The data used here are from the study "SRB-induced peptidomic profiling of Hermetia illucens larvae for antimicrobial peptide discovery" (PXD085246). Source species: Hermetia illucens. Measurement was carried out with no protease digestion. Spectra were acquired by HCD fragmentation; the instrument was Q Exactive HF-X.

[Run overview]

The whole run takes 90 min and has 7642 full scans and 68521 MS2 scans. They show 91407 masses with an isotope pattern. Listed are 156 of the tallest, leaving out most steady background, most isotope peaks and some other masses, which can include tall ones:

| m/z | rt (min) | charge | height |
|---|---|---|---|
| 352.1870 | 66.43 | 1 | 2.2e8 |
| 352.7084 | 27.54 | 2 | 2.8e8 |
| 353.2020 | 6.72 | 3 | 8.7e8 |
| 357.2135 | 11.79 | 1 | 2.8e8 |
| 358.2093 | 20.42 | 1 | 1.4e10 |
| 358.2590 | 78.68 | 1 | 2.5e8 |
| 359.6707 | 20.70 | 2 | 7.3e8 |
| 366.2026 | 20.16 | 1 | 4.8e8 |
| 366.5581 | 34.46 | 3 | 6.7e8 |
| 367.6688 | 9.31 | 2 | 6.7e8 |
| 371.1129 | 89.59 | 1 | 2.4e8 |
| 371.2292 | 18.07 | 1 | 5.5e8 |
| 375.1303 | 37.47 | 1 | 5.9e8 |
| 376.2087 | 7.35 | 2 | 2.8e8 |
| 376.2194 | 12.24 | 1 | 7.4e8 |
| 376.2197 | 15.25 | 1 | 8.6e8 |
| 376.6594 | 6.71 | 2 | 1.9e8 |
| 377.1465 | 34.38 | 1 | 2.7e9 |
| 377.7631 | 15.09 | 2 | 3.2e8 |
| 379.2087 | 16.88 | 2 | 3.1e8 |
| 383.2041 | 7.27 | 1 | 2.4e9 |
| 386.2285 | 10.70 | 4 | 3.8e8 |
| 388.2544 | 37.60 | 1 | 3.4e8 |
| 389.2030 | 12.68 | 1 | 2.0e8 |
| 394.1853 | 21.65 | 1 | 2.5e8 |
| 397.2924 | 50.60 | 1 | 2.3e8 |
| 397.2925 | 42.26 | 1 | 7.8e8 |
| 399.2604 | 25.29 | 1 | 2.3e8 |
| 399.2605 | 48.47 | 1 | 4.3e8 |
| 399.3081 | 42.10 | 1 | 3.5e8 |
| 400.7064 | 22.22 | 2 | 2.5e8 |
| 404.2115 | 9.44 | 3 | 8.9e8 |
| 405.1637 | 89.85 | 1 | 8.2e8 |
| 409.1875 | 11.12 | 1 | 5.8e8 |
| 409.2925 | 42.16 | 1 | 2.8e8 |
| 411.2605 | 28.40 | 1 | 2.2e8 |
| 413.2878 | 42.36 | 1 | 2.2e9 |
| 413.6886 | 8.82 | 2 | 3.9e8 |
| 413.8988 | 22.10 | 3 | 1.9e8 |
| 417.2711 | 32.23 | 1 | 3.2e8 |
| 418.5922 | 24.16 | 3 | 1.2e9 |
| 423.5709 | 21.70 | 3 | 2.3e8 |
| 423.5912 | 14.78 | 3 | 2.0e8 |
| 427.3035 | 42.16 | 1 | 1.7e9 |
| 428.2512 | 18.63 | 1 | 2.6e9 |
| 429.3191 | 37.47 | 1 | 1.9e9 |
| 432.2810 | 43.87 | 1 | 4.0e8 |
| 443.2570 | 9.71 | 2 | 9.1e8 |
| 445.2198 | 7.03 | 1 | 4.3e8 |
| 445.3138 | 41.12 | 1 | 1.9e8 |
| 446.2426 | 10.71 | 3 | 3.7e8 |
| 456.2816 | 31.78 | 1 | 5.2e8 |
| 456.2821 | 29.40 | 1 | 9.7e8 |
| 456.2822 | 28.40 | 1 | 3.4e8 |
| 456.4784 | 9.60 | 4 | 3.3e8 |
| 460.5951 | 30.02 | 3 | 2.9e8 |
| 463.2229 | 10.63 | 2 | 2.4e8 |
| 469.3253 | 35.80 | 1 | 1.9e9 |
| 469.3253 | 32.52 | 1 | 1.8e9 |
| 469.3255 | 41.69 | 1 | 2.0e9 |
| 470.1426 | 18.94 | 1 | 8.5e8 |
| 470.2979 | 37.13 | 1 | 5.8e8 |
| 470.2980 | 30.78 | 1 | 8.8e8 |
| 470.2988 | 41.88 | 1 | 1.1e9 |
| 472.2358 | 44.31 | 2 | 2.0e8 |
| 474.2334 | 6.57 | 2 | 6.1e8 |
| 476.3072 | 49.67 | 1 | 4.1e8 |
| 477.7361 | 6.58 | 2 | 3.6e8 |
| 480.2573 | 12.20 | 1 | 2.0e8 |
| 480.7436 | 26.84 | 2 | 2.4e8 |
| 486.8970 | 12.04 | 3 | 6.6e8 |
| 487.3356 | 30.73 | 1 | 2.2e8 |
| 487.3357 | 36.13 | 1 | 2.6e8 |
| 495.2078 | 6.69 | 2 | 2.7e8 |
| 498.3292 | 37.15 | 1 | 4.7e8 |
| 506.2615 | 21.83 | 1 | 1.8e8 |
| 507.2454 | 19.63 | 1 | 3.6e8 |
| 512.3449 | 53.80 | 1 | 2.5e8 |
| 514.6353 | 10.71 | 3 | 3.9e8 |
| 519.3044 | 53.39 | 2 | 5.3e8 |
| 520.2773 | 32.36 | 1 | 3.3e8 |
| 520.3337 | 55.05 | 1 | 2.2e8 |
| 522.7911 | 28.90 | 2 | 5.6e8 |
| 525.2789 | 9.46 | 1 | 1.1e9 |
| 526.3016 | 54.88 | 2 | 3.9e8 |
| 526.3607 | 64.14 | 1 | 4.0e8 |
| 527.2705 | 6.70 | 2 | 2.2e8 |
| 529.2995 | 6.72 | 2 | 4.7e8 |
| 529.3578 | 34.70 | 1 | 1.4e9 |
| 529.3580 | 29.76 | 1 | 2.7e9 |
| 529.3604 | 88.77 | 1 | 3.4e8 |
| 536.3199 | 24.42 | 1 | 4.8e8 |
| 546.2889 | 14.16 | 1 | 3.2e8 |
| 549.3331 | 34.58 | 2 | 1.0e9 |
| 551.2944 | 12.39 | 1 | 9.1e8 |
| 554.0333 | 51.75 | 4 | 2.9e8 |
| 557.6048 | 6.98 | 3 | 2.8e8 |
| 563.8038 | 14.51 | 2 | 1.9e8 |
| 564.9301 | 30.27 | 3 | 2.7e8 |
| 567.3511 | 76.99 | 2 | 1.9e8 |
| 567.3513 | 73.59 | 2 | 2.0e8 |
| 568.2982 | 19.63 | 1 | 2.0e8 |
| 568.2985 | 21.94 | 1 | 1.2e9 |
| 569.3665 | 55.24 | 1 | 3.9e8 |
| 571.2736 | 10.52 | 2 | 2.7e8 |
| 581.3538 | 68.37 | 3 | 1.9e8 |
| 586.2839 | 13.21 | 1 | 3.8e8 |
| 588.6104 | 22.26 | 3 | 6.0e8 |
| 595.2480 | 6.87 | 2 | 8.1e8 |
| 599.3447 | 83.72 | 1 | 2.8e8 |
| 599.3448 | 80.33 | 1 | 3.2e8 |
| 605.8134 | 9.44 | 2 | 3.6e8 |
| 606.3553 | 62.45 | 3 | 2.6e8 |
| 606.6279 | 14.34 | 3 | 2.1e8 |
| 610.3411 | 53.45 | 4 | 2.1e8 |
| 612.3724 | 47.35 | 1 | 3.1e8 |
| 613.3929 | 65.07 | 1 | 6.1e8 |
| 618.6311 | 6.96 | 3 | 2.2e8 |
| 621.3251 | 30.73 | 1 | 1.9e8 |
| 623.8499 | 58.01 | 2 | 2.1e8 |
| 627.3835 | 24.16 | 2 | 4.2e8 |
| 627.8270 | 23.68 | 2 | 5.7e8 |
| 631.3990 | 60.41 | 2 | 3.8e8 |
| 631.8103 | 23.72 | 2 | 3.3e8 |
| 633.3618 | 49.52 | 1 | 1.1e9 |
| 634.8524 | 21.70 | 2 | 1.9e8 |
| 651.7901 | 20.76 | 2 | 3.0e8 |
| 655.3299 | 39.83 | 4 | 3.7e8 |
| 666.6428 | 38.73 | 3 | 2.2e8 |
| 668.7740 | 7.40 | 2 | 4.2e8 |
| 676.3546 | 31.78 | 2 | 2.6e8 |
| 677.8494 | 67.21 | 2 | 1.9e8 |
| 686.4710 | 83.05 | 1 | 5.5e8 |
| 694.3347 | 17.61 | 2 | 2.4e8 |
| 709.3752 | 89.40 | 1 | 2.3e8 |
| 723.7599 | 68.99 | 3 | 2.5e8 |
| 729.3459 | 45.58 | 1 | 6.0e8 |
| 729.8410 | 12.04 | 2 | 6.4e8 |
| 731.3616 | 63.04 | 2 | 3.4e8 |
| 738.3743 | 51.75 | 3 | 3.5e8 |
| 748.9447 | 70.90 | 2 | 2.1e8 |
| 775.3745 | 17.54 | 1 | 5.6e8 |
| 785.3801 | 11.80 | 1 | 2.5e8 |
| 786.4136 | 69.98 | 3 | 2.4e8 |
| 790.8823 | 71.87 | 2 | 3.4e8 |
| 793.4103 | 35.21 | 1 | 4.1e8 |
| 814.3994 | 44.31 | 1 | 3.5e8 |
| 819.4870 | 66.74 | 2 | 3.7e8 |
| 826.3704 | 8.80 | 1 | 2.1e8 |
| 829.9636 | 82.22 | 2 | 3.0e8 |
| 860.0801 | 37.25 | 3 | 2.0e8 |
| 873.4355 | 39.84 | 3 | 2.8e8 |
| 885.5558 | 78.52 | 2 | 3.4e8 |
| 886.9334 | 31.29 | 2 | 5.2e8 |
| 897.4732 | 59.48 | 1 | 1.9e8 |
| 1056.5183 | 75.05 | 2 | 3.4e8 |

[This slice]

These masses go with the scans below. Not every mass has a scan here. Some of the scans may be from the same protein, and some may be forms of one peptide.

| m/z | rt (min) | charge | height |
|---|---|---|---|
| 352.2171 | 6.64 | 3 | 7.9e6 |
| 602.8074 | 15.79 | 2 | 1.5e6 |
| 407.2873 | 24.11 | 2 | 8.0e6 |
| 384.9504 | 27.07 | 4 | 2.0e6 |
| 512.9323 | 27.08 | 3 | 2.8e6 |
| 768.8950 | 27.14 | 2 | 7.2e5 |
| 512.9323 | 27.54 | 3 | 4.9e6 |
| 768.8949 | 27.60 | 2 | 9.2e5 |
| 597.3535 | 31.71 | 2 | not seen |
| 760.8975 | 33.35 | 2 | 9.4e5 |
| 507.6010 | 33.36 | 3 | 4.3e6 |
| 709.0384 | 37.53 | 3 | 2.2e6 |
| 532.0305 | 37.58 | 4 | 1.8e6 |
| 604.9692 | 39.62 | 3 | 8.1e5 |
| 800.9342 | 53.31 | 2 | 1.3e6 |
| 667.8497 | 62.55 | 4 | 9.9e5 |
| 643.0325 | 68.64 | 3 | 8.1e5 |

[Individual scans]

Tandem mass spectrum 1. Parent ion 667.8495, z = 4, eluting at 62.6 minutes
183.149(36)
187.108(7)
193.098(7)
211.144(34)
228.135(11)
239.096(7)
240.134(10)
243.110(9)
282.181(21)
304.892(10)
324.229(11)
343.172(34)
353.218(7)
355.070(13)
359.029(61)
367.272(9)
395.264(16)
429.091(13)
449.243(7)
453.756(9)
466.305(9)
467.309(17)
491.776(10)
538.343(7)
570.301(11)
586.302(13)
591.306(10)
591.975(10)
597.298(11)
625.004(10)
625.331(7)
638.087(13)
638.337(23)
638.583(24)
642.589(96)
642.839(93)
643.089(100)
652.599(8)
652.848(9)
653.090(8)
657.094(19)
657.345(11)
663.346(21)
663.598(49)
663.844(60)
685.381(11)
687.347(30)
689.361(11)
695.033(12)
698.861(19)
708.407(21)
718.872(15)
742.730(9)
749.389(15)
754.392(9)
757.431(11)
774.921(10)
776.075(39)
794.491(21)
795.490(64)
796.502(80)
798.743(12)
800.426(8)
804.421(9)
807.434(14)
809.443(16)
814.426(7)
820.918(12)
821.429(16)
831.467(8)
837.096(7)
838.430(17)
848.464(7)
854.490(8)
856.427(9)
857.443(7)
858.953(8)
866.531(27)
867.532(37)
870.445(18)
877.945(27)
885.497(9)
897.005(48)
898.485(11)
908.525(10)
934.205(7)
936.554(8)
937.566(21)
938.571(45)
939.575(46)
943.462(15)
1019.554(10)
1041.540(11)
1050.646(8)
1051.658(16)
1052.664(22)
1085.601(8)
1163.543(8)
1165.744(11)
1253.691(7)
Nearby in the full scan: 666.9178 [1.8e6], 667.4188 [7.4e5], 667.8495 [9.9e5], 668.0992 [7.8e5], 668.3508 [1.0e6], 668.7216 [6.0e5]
Interpretation: RADVQPERFSRAPFNPLTYFRT - 0.99
Annotated peaks: 586.302 y4; 687.347 y5; 800.426 y6; 449.243 y7 2+; 663.844 y11 2+; 858.953 y14 2+; 625.004 y15 3+; 776.075 y19 3+; 814.426 y20 3+; 343.172 b3; 570.301 b5; 591.306 b15 3+; 695.033 b18 3+; 749.389 b19 3+; 1041.540 y17-NH3 2+; 698.861 b12-NH3 2+; 820.918 b14-NH3 2+; 877.945 b15-NH3 2+; 663.346 prec-H2O 4+; 663.598 prec-NH3 4+

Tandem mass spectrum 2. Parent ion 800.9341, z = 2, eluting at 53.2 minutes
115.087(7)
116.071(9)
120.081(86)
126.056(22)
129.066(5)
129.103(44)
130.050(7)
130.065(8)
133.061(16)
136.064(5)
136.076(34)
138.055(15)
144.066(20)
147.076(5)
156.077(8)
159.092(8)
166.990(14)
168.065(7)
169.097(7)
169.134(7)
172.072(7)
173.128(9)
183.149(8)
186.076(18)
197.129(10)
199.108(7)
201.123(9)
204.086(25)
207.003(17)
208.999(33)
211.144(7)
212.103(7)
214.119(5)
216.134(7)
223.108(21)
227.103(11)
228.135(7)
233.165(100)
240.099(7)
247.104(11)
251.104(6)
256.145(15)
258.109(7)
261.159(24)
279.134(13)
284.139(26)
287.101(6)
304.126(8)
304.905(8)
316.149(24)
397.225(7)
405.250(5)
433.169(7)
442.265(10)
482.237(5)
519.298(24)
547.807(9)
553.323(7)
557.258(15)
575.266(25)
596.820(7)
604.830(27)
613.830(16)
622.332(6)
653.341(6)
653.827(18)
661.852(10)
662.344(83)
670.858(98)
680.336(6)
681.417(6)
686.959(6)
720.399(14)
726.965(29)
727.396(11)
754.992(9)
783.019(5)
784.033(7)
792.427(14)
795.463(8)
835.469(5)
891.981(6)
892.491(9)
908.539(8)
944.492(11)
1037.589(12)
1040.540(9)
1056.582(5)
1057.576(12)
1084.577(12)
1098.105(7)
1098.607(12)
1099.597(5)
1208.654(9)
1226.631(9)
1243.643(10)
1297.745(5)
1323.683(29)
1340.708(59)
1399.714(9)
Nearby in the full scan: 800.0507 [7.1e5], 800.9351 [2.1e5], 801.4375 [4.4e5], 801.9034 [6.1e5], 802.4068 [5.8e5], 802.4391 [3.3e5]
Interpretation: FLPWIRKNLEGNN - 0.99
Annotated peaks: 133.061 y1; 247.104 y2; 304.126 y3; 433.169 y4; 944.492 y8; 1057.576 y9; 622.332 y10 2+; 1340.708 y11; 670.858 y11 2+; 727.396 y12 2+; 261.159 b2; 1297.745 b10; 287.101 y3-NH3; 1040.540 y9-NH3; 1226.631 y10-NH3; 1323.683 y11-NH3; 661.852 y11-H2O 2+; 662.344 y11-NH3 2+; 795.463 b6-H2O; 233.165 a2; 792.427 prec-NH3 2+; 172.072 int(GN); 183.149 int(LP-CO); 211.144 int(LP); 228.135 int(NL); 256.145 int(PW-CO); 284.139 int(PW); 397.225 int(LPW); 553.323 int(PWIR); 681.417 int(PWIRK); 120.081 imm F; 159.092 imm W

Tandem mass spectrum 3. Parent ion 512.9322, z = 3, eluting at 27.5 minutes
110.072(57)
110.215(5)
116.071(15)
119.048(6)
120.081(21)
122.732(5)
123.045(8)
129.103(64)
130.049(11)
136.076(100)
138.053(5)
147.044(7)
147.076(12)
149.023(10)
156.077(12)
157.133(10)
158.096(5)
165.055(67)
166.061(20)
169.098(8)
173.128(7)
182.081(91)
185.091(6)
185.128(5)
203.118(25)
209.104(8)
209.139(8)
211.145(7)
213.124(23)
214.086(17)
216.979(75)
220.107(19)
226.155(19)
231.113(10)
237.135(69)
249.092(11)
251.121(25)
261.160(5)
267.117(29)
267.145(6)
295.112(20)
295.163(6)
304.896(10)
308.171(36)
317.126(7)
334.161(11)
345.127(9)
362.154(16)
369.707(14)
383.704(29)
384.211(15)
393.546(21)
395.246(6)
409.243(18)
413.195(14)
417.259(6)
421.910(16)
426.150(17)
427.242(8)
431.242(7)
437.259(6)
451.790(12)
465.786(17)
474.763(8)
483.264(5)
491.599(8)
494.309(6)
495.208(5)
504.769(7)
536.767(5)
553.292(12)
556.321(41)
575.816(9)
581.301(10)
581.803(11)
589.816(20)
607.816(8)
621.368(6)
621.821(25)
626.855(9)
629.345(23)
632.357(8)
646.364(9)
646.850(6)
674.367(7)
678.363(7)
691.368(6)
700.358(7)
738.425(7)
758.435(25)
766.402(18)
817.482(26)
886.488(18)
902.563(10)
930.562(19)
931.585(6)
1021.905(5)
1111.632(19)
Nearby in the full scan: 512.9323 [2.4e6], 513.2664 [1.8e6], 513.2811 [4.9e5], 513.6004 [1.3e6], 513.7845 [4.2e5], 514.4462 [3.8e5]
Interpretation: M[Oxidation]FMPKQHRVAIY - 0.95
Annotated peaks: 182.081 y1; 295.163 y2; 621.368 y5; 758.435 y6; 886.488 y7; 1111.632 y9; 556.321 y9 2+; 295.112 b2; 426.150 b3; 536.767 b8 2+; 621.821 b10 2+; 678.363 b11 2+; 231.113 b2-CH4SO; 362.154 b3-CH4SO; 267.117 a2; 491.599 prec-CH4SO 3+; 110.072 imm H; 120.081 imm F; 136.076 imm Y

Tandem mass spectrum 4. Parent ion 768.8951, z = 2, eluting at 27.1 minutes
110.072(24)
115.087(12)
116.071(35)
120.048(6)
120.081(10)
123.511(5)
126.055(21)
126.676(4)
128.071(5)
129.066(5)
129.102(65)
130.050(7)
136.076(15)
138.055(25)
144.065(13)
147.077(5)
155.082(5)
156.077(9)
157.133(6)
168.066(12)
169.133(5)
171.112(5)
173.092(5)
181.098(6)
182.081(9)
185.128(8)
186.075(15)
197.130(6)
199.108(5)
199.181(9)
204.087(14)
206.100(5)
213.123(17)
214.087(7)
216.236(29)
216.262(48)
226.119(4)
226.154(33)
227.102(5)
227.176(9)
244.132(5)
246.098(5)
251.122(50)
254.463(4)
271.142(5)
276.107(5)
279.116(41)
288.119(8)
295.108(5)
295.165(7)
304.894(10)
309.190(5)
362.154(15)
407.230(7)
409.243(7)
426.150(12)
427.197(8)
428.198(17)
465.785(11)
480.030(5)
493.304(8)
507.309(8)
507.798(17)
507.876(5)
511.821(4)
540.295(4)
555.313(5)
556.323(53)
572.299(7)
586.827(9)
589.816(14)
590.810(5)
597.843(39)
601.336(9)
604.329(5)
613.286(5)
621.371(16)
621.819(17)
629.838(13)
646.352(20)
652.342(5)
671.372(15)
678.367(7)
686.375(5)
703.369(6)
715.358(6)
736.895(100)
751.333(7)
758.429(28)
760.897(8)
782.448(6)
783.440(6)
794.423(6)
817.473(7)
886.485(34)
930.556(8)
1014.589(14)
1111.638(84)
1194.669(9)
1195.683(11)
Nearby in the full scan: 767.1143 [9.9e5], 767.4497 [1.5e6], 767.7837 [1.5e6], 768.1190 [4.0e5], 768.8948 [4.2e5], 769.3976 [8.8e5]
Same neutral mass as scan 3, in a different charge state and at about the same time. A modification may sit on another residue here, which would move the fragments between the two sites. Shared peaks include that scan's b11 2+, y1, y2, y5, y6, y7, y9 and y9 2+.
Interpretation: MFM[Oxidation]PKQHRVAIY - 0.99
Annotated peaks: 182.081 y1; 295.165 y2; 621.371 y5; 758.429 y6; 886.485 y7; 1014.589 y8; 507.798 y8 2+; 1111.638 y9; 556.323 y9 2+; 629.838 y10 2+; 703.369 y11 2+; 279.116 b2; 426.150 b3; 621.819 b10 2+; 678.367 b11 2+; 1194.669 y10-CH4SO; 597.843 y10-CH4SO 2+; 671.372 y11-CH4SO 2+; 362.154 b3-CH4SO; 715.358 b6-CH4SO; 251.122 a2; 736.895 prec-CH4SO 2+; 110.072 imm H; 120.081 imm F; 136.076 imm Y

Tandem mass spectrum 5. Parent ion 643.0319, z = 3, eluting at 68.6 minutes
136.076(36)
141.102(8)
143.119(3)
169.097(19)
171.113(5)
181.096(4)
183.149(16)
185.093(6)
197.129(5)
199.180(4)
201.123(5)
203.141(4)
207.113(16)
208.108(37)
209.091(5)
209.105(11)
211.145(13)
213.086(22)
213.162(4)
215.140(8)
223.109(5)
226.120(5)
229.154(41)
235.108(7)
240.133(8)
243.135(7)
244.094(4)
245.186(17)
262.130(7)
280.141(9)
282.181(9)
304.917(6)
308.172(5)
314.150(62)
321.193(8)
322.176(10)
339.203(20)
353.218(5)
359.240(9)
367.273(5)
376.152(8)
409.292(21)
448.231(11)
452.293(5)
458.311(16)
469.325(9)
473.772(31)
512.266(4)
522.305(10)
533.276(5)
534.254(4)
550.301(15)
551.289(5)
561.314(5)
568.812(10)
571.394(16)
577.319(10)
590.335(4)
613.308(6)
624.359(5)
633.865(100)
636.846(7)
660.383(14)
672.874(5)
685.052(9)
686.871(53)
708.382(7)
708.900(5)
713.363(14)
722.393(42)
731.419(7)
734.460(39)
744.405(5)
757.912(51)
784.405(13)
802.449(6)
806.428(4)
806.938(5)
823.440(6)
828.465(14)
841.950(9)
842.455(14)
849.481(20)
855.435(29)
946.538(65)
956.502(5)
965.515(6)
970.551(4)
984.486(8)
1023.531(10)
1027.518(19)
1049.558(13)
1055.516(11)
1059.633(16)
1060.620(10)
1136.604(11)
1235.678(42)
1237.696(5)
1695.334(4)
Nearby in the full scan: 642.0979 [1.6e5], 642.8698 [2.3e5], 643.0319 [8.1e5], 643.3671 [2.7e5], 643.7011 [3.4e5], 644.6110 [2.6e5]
Interpretation: IELGHYAAPALVHAAPALL - 0.99
Annotated peaks: 245.186 y2; 243.135 b2; 550.301 b5; 713.363 b6; 784.405 b7; 855.435 b8; 1023.531 b10; 512.266 b10 2+; 1136.604 b11; 568.812 b11 2+; 1235.678 b12; 686.871 b13 2+; 722.393 b14 2+; 757.912 b15 2+; 806.428 b16 2+; 841.950 b17 2+; 215.140 a2; 522.305 a5; 240.133 int(AAP); 280.141 int(HAA); 282.181 int(PAL); 308.172 int(LGH); 353.218 int(APAL); 136.076 imm Y; 842.455 b17 2+ 13C

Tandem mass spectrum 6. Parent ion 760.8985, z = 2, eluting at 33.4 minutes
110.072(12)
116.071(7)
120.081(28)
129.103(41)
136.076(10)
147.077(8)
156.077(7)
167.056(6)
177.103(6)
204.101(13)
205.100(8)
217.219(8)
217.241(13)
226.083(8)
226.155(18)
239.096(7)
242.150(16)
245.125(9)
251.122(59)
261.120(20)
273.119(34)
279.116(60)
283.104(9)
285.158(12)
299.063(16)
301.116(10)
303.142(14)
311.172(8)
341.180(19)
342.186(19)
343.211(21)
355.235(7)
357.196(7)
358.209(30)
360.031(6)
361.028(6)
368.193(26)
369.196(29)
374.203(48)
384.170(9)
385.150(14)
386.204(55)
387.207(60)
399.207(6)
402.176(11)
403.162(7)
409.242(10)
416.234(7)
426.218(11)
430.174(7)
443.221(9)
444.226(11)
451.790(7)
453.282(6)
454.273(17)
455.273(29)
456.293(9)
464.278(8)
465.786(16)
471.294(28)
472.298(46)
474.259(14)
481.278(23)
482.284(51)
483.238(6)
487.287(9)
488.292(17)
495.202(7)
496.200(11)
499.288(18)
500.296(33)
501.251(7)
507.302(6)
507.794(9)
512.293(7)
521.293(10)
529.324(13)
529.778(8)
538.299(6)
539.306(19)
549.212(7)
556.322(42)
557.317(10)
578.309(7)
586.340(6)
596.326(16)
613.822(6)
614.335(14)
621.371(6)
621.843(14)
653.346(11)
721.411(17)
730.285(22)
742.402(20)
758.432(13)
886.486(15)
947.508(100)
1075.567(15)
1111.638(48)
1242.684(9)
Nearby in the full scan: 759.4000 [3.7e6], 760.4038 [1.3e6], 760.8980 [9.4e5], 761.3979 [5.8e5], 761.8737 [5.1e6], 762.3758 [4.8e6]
Compared with scan 3, the neutral mass is about 15.99 Da lighter. The peaks in common include that scan's y5, y6, y7, y9 and y9 2+. Shifted by that mass, divided by the ion's charge: scan 3's b2 to 279.116, b10 2+ to 613.822.
Interpretation: MFMPKQHRVAIY - 0.99
Annotated peaks: 621.371 y5; 758.432 y6; 886.486 y7; 507.794 y8 2+; 1111.638 y9; 556.322 y9 2+; 1242.684 y10; 621.843 y10 2+; 279.116 b2; 578.309 b9 2+; 613.822 b10 2+; 499.288 y8-NH3 2+; 251.122 a2; 357.196 int(MPK); 521.293 int(QHRV); 110.072 imm H; 120.081 imm F; 136.076 imm Y

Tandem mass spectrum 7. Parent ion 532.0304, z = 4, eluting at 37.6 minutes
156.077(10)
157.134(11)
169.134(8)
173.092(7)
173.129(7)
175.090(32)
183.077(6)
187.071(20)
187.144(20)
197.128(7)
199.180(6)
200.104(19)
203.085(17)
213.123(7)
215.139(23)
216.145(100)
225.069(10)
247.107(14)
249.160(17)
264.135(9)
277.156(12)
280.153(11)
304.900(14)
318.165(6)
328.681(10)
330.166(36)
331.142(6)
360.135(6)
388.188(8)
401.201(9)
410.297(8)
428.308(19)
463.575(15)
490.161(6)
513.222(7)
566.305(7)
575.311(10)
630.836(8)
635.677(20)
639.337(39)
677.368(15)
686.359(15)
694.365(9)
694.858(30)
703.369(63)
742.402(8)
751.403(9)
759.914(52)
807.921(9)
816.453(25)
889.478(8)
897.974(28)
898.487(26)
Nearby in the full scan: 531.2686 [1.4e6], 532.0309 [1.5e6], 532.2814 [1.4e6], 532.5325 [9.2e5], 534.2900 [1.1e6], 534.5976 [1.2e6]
Interpretation: MAQYLLQQSVRENRNKF - 0.90
Annotated peaks: 575.311 y9 2+; 639.337 y10 2+; 703.369 y11 2+; 759.914 y12 2+; 816.453 y13 2+; 897.974 y14 2+; 203.085 b2; 331.142 b3; 277.156 y2-NH3; 566.305 y9-H2O 2+; 630.836 y10-NH3 2+; 694.365 y11-H2O 2+; 694.858 y11-NH3 2+; 751.403 y12-NH3 2+; 889.478 y14-NH3 2+; 175.090 a2

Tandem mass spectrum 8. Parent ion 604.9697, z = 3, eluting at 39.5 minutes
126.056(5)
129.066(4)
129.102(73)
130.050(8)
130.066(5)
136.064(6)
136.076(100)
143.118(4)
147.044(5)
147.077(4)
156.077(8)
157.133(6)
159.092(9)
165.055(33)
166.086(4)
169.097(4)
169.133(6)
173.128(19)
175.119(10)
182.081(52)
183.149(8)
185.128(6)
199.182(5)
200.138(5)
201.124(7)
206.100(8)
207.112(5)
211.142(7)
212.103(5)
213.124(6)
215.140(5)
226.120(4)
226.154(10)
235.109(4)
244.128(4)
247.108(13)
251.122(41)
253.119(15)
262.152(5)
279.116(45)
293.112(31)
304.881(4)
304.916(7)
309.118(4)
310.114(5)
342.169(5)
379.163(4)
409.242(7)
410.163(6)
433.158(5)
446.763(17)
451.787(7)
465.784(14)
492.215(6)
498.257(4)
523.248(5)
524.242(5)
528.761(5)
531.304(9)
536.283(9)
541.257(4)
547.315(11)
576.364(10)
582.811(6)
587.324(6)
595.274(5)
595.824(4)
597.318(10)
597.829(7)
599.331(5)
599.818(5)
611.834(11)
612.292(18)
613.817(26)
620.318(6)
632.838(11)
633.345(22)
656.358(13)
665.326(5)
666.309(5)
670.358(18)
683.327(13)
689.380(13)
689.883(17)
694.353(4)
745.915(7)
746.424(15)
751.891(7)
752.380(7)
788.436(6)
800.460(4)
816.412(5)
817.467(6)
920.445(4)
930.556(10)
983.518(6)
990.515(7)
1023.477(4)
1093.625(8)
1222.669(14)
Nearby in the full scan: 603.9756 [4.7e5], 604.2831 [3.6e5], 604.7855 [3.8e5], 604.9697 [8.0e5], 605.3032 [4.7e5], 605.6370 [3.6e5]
Against scan 4, the neutral mass is about 276.11 Da heavier. The peaks in common include that scan's b2 and y1. Shifted by that mass, divided by the ion's charge: that scan's b11 2+ to 816.412 (b13 2+ here).
Interpretation: MFMPKQHRVAIYEY - 0.98
Annotated peaks: 182.081 y1; 279.116 b2; 528.761 b8 2+; 613.817 b10 2+; 670.358 b11 2+; 751.891 b12 2+; 816.412 b13 2+; 293.112 y2-H2O; 251.122 a2; 136.076 imm Y

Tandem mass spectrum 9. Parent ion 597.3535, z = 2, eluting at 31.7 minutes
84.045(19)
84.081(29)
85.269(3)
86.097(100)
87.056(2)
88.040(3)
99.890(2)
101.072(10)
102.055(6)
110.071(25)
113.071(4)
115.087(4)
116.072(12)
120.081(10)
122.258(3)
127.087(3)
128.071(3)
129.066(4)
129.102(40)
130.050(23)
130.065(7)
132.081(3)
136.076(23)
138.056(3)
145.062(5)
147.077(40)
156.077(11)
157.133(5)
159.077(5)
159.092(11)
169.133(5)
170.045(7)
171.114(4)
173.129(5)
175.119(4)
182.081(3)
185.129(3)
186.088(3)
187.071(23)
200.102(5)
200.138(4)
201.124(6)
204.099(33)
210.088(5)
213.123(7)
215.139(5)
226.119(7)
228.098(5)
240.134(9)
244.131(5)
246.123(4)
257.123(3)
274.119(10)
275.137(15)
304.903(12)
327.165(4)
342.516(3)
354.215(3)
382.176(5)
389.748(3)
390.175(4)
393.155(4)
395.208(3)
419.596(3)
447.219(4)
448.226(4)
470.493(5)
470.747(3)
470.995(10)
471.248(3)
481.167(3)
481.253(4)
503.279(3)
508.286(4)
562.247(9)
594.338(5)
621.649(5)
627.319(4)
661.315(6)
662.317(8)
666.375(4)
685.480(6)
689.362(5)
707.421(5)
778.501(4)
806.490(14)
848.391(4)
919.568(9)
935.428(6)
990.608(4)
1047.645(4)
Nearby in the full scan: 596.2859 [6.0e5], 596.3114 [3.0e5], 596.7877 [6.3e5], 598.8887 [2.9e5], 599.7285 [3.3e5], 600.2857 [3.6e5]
Interpretation: AKSGHLLVIAGQ - 0.95
Annotated peaks: 147.077 y1; 204.099 y2; 275.137 y3; 200.138 b2; 481.253 b5; 594.338 b6; 707.421 b7; 354.215 b7 2+; 806.490 b8; 919.568 b9; 990.608 b10; 1047.645 b11; 129.066 y1-H2O; 130.050 y1-NH3; 186.088 y2-H2O; 187.071 y2-NH3; 257.123 y3-H2O; 327.165 b4-NH3; 395.208 int(SGHL); 84.045 imm Q-NH3; 84.081 imm K-NH3; 86.097 imm L/I; 101.072 imm Q; 110.071 imm H

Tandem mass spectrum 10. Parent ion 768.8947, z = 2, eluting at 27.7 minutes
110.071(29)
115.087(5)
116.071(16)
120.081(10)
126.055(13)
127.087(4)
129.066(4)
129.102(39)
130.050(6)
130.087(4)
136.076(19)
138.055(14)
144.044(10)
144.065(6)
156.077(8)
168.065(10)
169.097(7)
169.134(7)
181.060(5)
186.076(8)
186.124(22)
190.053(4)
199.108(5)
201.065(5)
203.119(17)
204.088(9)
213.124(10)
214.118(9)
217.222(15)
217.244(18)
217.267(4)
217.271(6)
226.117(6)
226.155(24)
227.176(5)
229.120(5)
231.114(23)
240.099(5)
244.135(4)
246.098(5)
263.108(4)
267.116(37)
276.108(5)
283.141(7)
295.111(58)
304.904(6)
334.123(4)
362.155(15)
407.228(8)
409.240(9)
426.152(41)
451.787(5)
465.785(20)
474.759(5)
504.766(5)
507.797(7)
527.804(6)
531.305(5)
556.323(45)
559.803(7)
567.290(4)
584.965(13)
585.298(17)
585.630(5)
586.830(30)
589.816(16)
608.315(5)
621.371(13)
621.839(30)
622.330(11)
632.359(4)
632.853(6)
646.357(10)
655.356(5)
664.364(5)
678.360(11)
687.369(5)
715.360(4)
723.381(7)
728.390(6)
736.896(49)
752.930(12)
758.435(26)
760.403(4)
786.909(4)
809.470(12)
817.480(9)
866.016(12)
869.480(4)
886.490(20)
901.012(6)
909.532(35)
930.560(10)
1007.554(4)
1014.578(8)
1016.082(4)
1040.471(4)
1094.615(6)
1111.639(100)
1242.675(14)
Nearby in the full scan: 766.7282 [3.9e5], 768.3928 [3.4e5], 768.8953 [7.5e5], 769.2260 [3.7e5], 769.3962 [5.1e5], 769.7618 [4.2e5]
Same neutral mass as scan 3, at another charge and at about the same time. Recurring here: that scan's b2, b3, b11 2+, y5, y6, y7, y9 and y9 2+.
Interpretation: M[Oxidation]FMPKQHRVAIY - 0.99
Annotated peaks: 621.371 y5; 758.435 y6; 886.490 y7; 1014.578 y8; 507.797 y8 2+; 1111.639 y9; 556.323 y9 2+; 1242.675 y10; 621.839 y10 2+; 295.111 b2; 426.152 b3; 678.360 b11 2+; 1094.615 y9-NH3; 231.114 b2-CH4SO; 362.155 b3-CH4SO; 715.360 b6-CH4SO; 267.116 a2; 736.896 prec-CH4SO 2+; 110.071 imm H; 120.081 imm F; 136.076 imm Y

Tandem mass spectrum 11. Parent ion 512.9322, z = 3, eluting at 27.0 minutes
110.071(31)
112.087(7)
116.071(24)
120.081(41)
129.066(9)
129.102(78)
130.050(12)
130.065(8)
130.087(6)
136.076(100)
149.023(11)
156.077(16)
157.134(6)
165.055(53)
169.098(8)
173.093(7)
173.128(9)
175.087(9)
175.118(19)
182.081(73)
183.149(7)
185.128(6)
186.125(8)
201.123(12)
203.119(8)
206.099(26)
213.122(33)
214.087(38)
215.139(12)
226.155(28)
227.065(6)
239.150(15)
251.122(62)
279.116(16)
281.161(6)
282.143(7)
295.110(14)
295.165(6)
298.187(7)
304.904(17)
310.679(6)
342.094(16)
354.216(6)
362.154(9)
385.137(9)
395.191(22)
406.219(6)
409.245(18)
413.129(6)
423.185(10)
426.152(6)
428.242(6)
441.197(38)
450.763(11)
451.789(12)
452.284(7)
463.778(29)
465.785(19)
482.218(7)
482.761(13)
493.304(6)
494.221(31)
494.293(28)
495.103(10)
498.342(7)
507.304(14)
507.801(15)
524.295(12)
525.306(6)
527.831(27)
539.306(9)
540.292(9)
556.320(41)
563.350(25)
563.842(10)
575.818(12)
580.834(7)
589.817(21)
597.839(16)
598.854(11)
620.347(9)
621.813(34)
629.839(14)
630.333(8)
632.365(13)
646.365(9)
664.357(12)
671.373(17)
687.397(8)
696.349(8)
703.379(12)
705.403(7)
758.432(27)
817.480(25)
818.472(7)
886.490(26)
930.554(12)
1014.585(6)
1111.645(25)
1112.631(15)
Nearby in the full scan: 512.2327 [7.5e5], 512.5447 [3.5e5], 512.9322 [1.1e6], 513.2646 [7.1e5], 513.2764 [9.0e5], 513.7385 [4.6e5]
Same precursor as scan 3. A modification may sit on another residue here, which would move the fragments between the two sites. Shared peaks include scan 3's b3, b10 2+, y1, y2, y6, y7, y9 and y9 2+.
Interpretation: MFM[Oxidation]PKQHRVAIY - 0.99
Annotated peaks: 182.081 y1; 295.165 y2; 758.432 y6; 886.490 y7; 1014.585 y8; 507.801 y8 2+; 1111.645 y9; 556.320 y9 2+; 629.839 y10 2+; 703.379 y11 2+; 279.116 b2; 426.152 b3; 621.813 b10 2+; 597.839 y10-CH4SO 2+; 671.373 y11-CH4SO 2+; 362.154 b3-CH4SO; 251.122 a2; 354.216 int(PKQ); 110.071 imm H; 112.087 imm R-NH3; 120.081 imm F; 136.076 imm Y

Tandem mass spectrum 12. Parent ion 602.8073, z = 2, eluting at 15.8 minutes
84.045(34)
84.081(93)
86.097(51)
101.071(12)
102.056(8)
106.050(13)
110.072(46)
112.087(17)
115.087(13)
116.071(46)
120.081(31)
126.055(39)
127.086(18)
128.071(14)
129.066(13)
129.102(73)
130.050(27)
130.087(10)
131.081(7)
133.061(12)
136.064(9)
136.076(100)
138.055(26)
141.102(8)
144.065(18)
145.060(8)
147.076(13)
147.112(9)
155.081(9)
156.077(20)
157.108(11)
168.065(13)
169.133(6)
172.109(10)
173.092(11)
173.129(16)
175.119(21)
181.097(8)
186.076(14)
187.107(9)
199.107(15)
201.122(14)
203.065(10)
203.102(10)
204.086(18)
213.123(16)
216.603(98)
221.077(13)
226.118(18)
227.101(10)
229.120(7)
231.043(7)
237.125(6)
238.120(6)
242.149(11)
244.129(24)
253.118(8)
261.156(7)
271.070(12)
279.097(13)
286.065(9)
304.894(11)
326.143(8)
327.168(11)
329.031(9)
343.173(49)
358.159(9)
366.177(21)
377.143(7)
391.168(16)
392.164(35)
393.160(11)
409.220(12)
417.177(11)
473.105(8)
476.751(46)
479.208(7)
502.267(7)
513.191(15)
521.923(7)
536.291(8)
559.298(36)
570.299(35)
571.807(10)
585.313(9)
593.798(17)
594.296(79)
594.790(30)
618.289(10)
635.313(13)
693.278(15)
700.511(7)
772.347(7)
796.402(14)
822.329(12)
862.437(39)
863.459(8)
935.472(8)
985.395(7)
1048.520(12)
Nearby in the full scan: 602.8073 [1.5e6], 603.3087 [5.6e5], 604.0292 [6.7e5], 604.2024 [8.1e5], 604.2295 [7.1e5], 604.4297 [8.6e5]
Interpretation: RADVQPERFS - 0.98
Annotated peaks: 106.050 y1; 253.118 y2; 409.220 y3; 635.313 y5; 862.437 y7; 343.173 b3; 570.299 b5; 796.402 b7; 476.751 b8 2+; 618.289 y5-NH3; 326.143 b3-NH3; 935.472 b8-NH3; 593.798 prec-H2O 2+; 594.296 prec-NH3 2+; 84.045 imm E-H2O; 101.071 imm Q; 102.056 imm E; 112.087 imm R-NH3; 120.081 imm F

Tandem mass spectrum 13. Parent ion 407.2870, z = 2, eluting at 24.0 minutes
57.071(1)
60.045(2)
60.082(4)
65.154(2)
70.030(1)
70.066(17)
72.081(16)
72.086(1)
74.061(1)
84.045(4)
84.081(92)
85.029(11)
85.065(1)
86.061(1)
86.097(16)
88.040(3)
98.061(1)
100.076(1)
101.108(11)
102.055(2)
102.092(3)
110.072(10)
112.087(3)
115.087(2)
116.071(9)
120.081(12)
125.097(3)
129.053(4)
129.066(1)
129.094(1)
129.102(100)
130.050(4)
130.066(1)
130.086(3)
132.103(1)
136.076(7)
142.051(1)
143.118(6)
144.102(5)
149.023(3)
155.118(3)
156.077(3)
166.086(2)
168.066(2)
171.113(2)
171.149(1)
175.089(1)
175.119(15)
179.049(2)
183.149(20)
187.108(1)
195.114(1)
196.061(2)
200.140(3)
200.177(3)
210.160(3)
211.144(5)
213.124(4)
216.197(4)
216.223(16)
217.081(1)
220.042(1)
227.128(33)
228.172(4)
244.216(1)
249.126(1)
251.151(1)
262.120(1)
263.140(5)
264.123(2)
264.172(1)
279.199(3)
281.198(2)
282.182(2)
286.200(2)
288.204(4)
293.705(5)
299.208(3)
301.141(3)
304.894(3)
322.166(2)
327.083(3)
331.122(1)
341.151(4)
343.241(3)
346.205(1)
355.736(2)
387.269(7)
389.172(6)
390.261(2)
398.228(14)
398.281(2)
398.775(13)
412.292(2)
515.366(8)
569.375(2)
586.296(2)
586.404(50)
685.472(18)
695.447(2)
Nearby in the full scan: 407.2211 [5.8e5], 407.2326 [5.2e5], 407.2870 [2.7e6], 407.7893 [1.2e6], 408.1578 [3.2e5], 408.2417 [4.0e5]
Interpretation: unknown

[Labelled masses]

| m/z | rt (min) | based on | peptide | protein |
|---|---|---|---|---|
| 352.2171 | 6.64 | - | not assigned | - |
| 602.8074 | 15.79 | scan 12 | RADVQPERFS | Alpha-galactosidase (A0A7R8YN31) |
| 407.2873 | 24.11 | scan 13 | not assigned | - |
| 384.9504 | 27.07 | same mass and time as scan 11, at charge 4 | MFM[Oxidation]PKQHRVAIY | Plectin/eS10 N-terminal domain-containing protein (A0A7R8V050) |
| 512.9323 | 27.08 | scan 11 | MFM[Oxidation]PKQHRVAIY | Plectin/eS10 N-terminal domain-containing protein (A0A7R8V050) |
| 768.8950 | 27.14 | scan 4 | MFM[Oxidation]PKQHRVAIY | Plectin/eS10 N-terminal domain-containing protein (A0A7R8V050) |
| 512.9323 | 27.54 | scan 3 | M[Oxidation]FMPKQHRVAIY | Plectin/eS10 N-terminal domain-containing protein (A0A7R8V050) |
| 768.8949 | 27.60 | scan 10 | M[Oxidation]FMPKQHRVAIY | Plectin/eS10 N-terminal domain-containing protein (A0A7R8V050) |
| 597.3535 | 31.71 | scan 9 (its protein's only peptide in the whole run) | AKSGHLLVIAGQ | Uncharacterized protein (A0A7R8UG97) (rests on one peptide) |
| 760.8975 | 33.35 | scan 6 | MFMPKQHRVAIY | Plectin/eS10 N-terminal domain-containing protein (A0A7R8V050) |
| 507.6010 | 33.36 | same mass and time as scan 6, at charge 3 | MFMPKQHRVAIY | Plectin/eS10 N-terminal domain-containing protein (A0A7R8V050) |
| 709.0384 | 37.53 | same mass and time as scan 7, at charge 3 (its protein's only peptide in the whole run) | MAQYLLQQSVRENRNKF | K Homology domain-containing protein (A0A7R8V2Y3) (rests on one peptide) |
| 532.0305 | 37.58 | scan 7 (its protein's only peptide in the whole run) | MAQYLLQQSVRENRNKF | K Homology domain-containing protein (A0A7R8V2Y3) (rests on one peptide) |
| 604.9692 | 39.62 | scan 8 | MFMPKQHRVAIYEY | Plectin/eS10 N-terminal domain-containing protein (A0A7R8V050) |
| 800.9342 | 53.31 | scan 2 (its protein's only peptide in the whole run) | FLPWIRKNLEGNN | Peptidase S1 domain-containing protein (A0A7R8US93) (rests on one peptide) |
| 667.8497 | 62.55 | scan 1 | RADVQPERFSRAPFNPLTYFRT | Alpha-galactosidase (A0A7R8YN31) |
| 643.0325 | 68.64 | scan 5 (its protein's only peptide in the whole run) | IELGHYAAPALVHAAPALL | Cuticle protein 8 (A0A7R8YQQ7) (rests on one peptide) |

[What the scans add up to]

- Scans 1 and 12: 2 peptides of Alpha-galactosidase (HERILL_LOCUS2361, A0A7R8YN31). These scans cover residues 420-441 of its 443 residues.
- Scans 3, 4, 6, 8, 10 and 11: 2 peptides of Plectin/eS10 N-terminal domain-containing protein (HERILL_LOCUS12214, A0A7R8V050). These scans cover residues 1-14 of its 156 residues.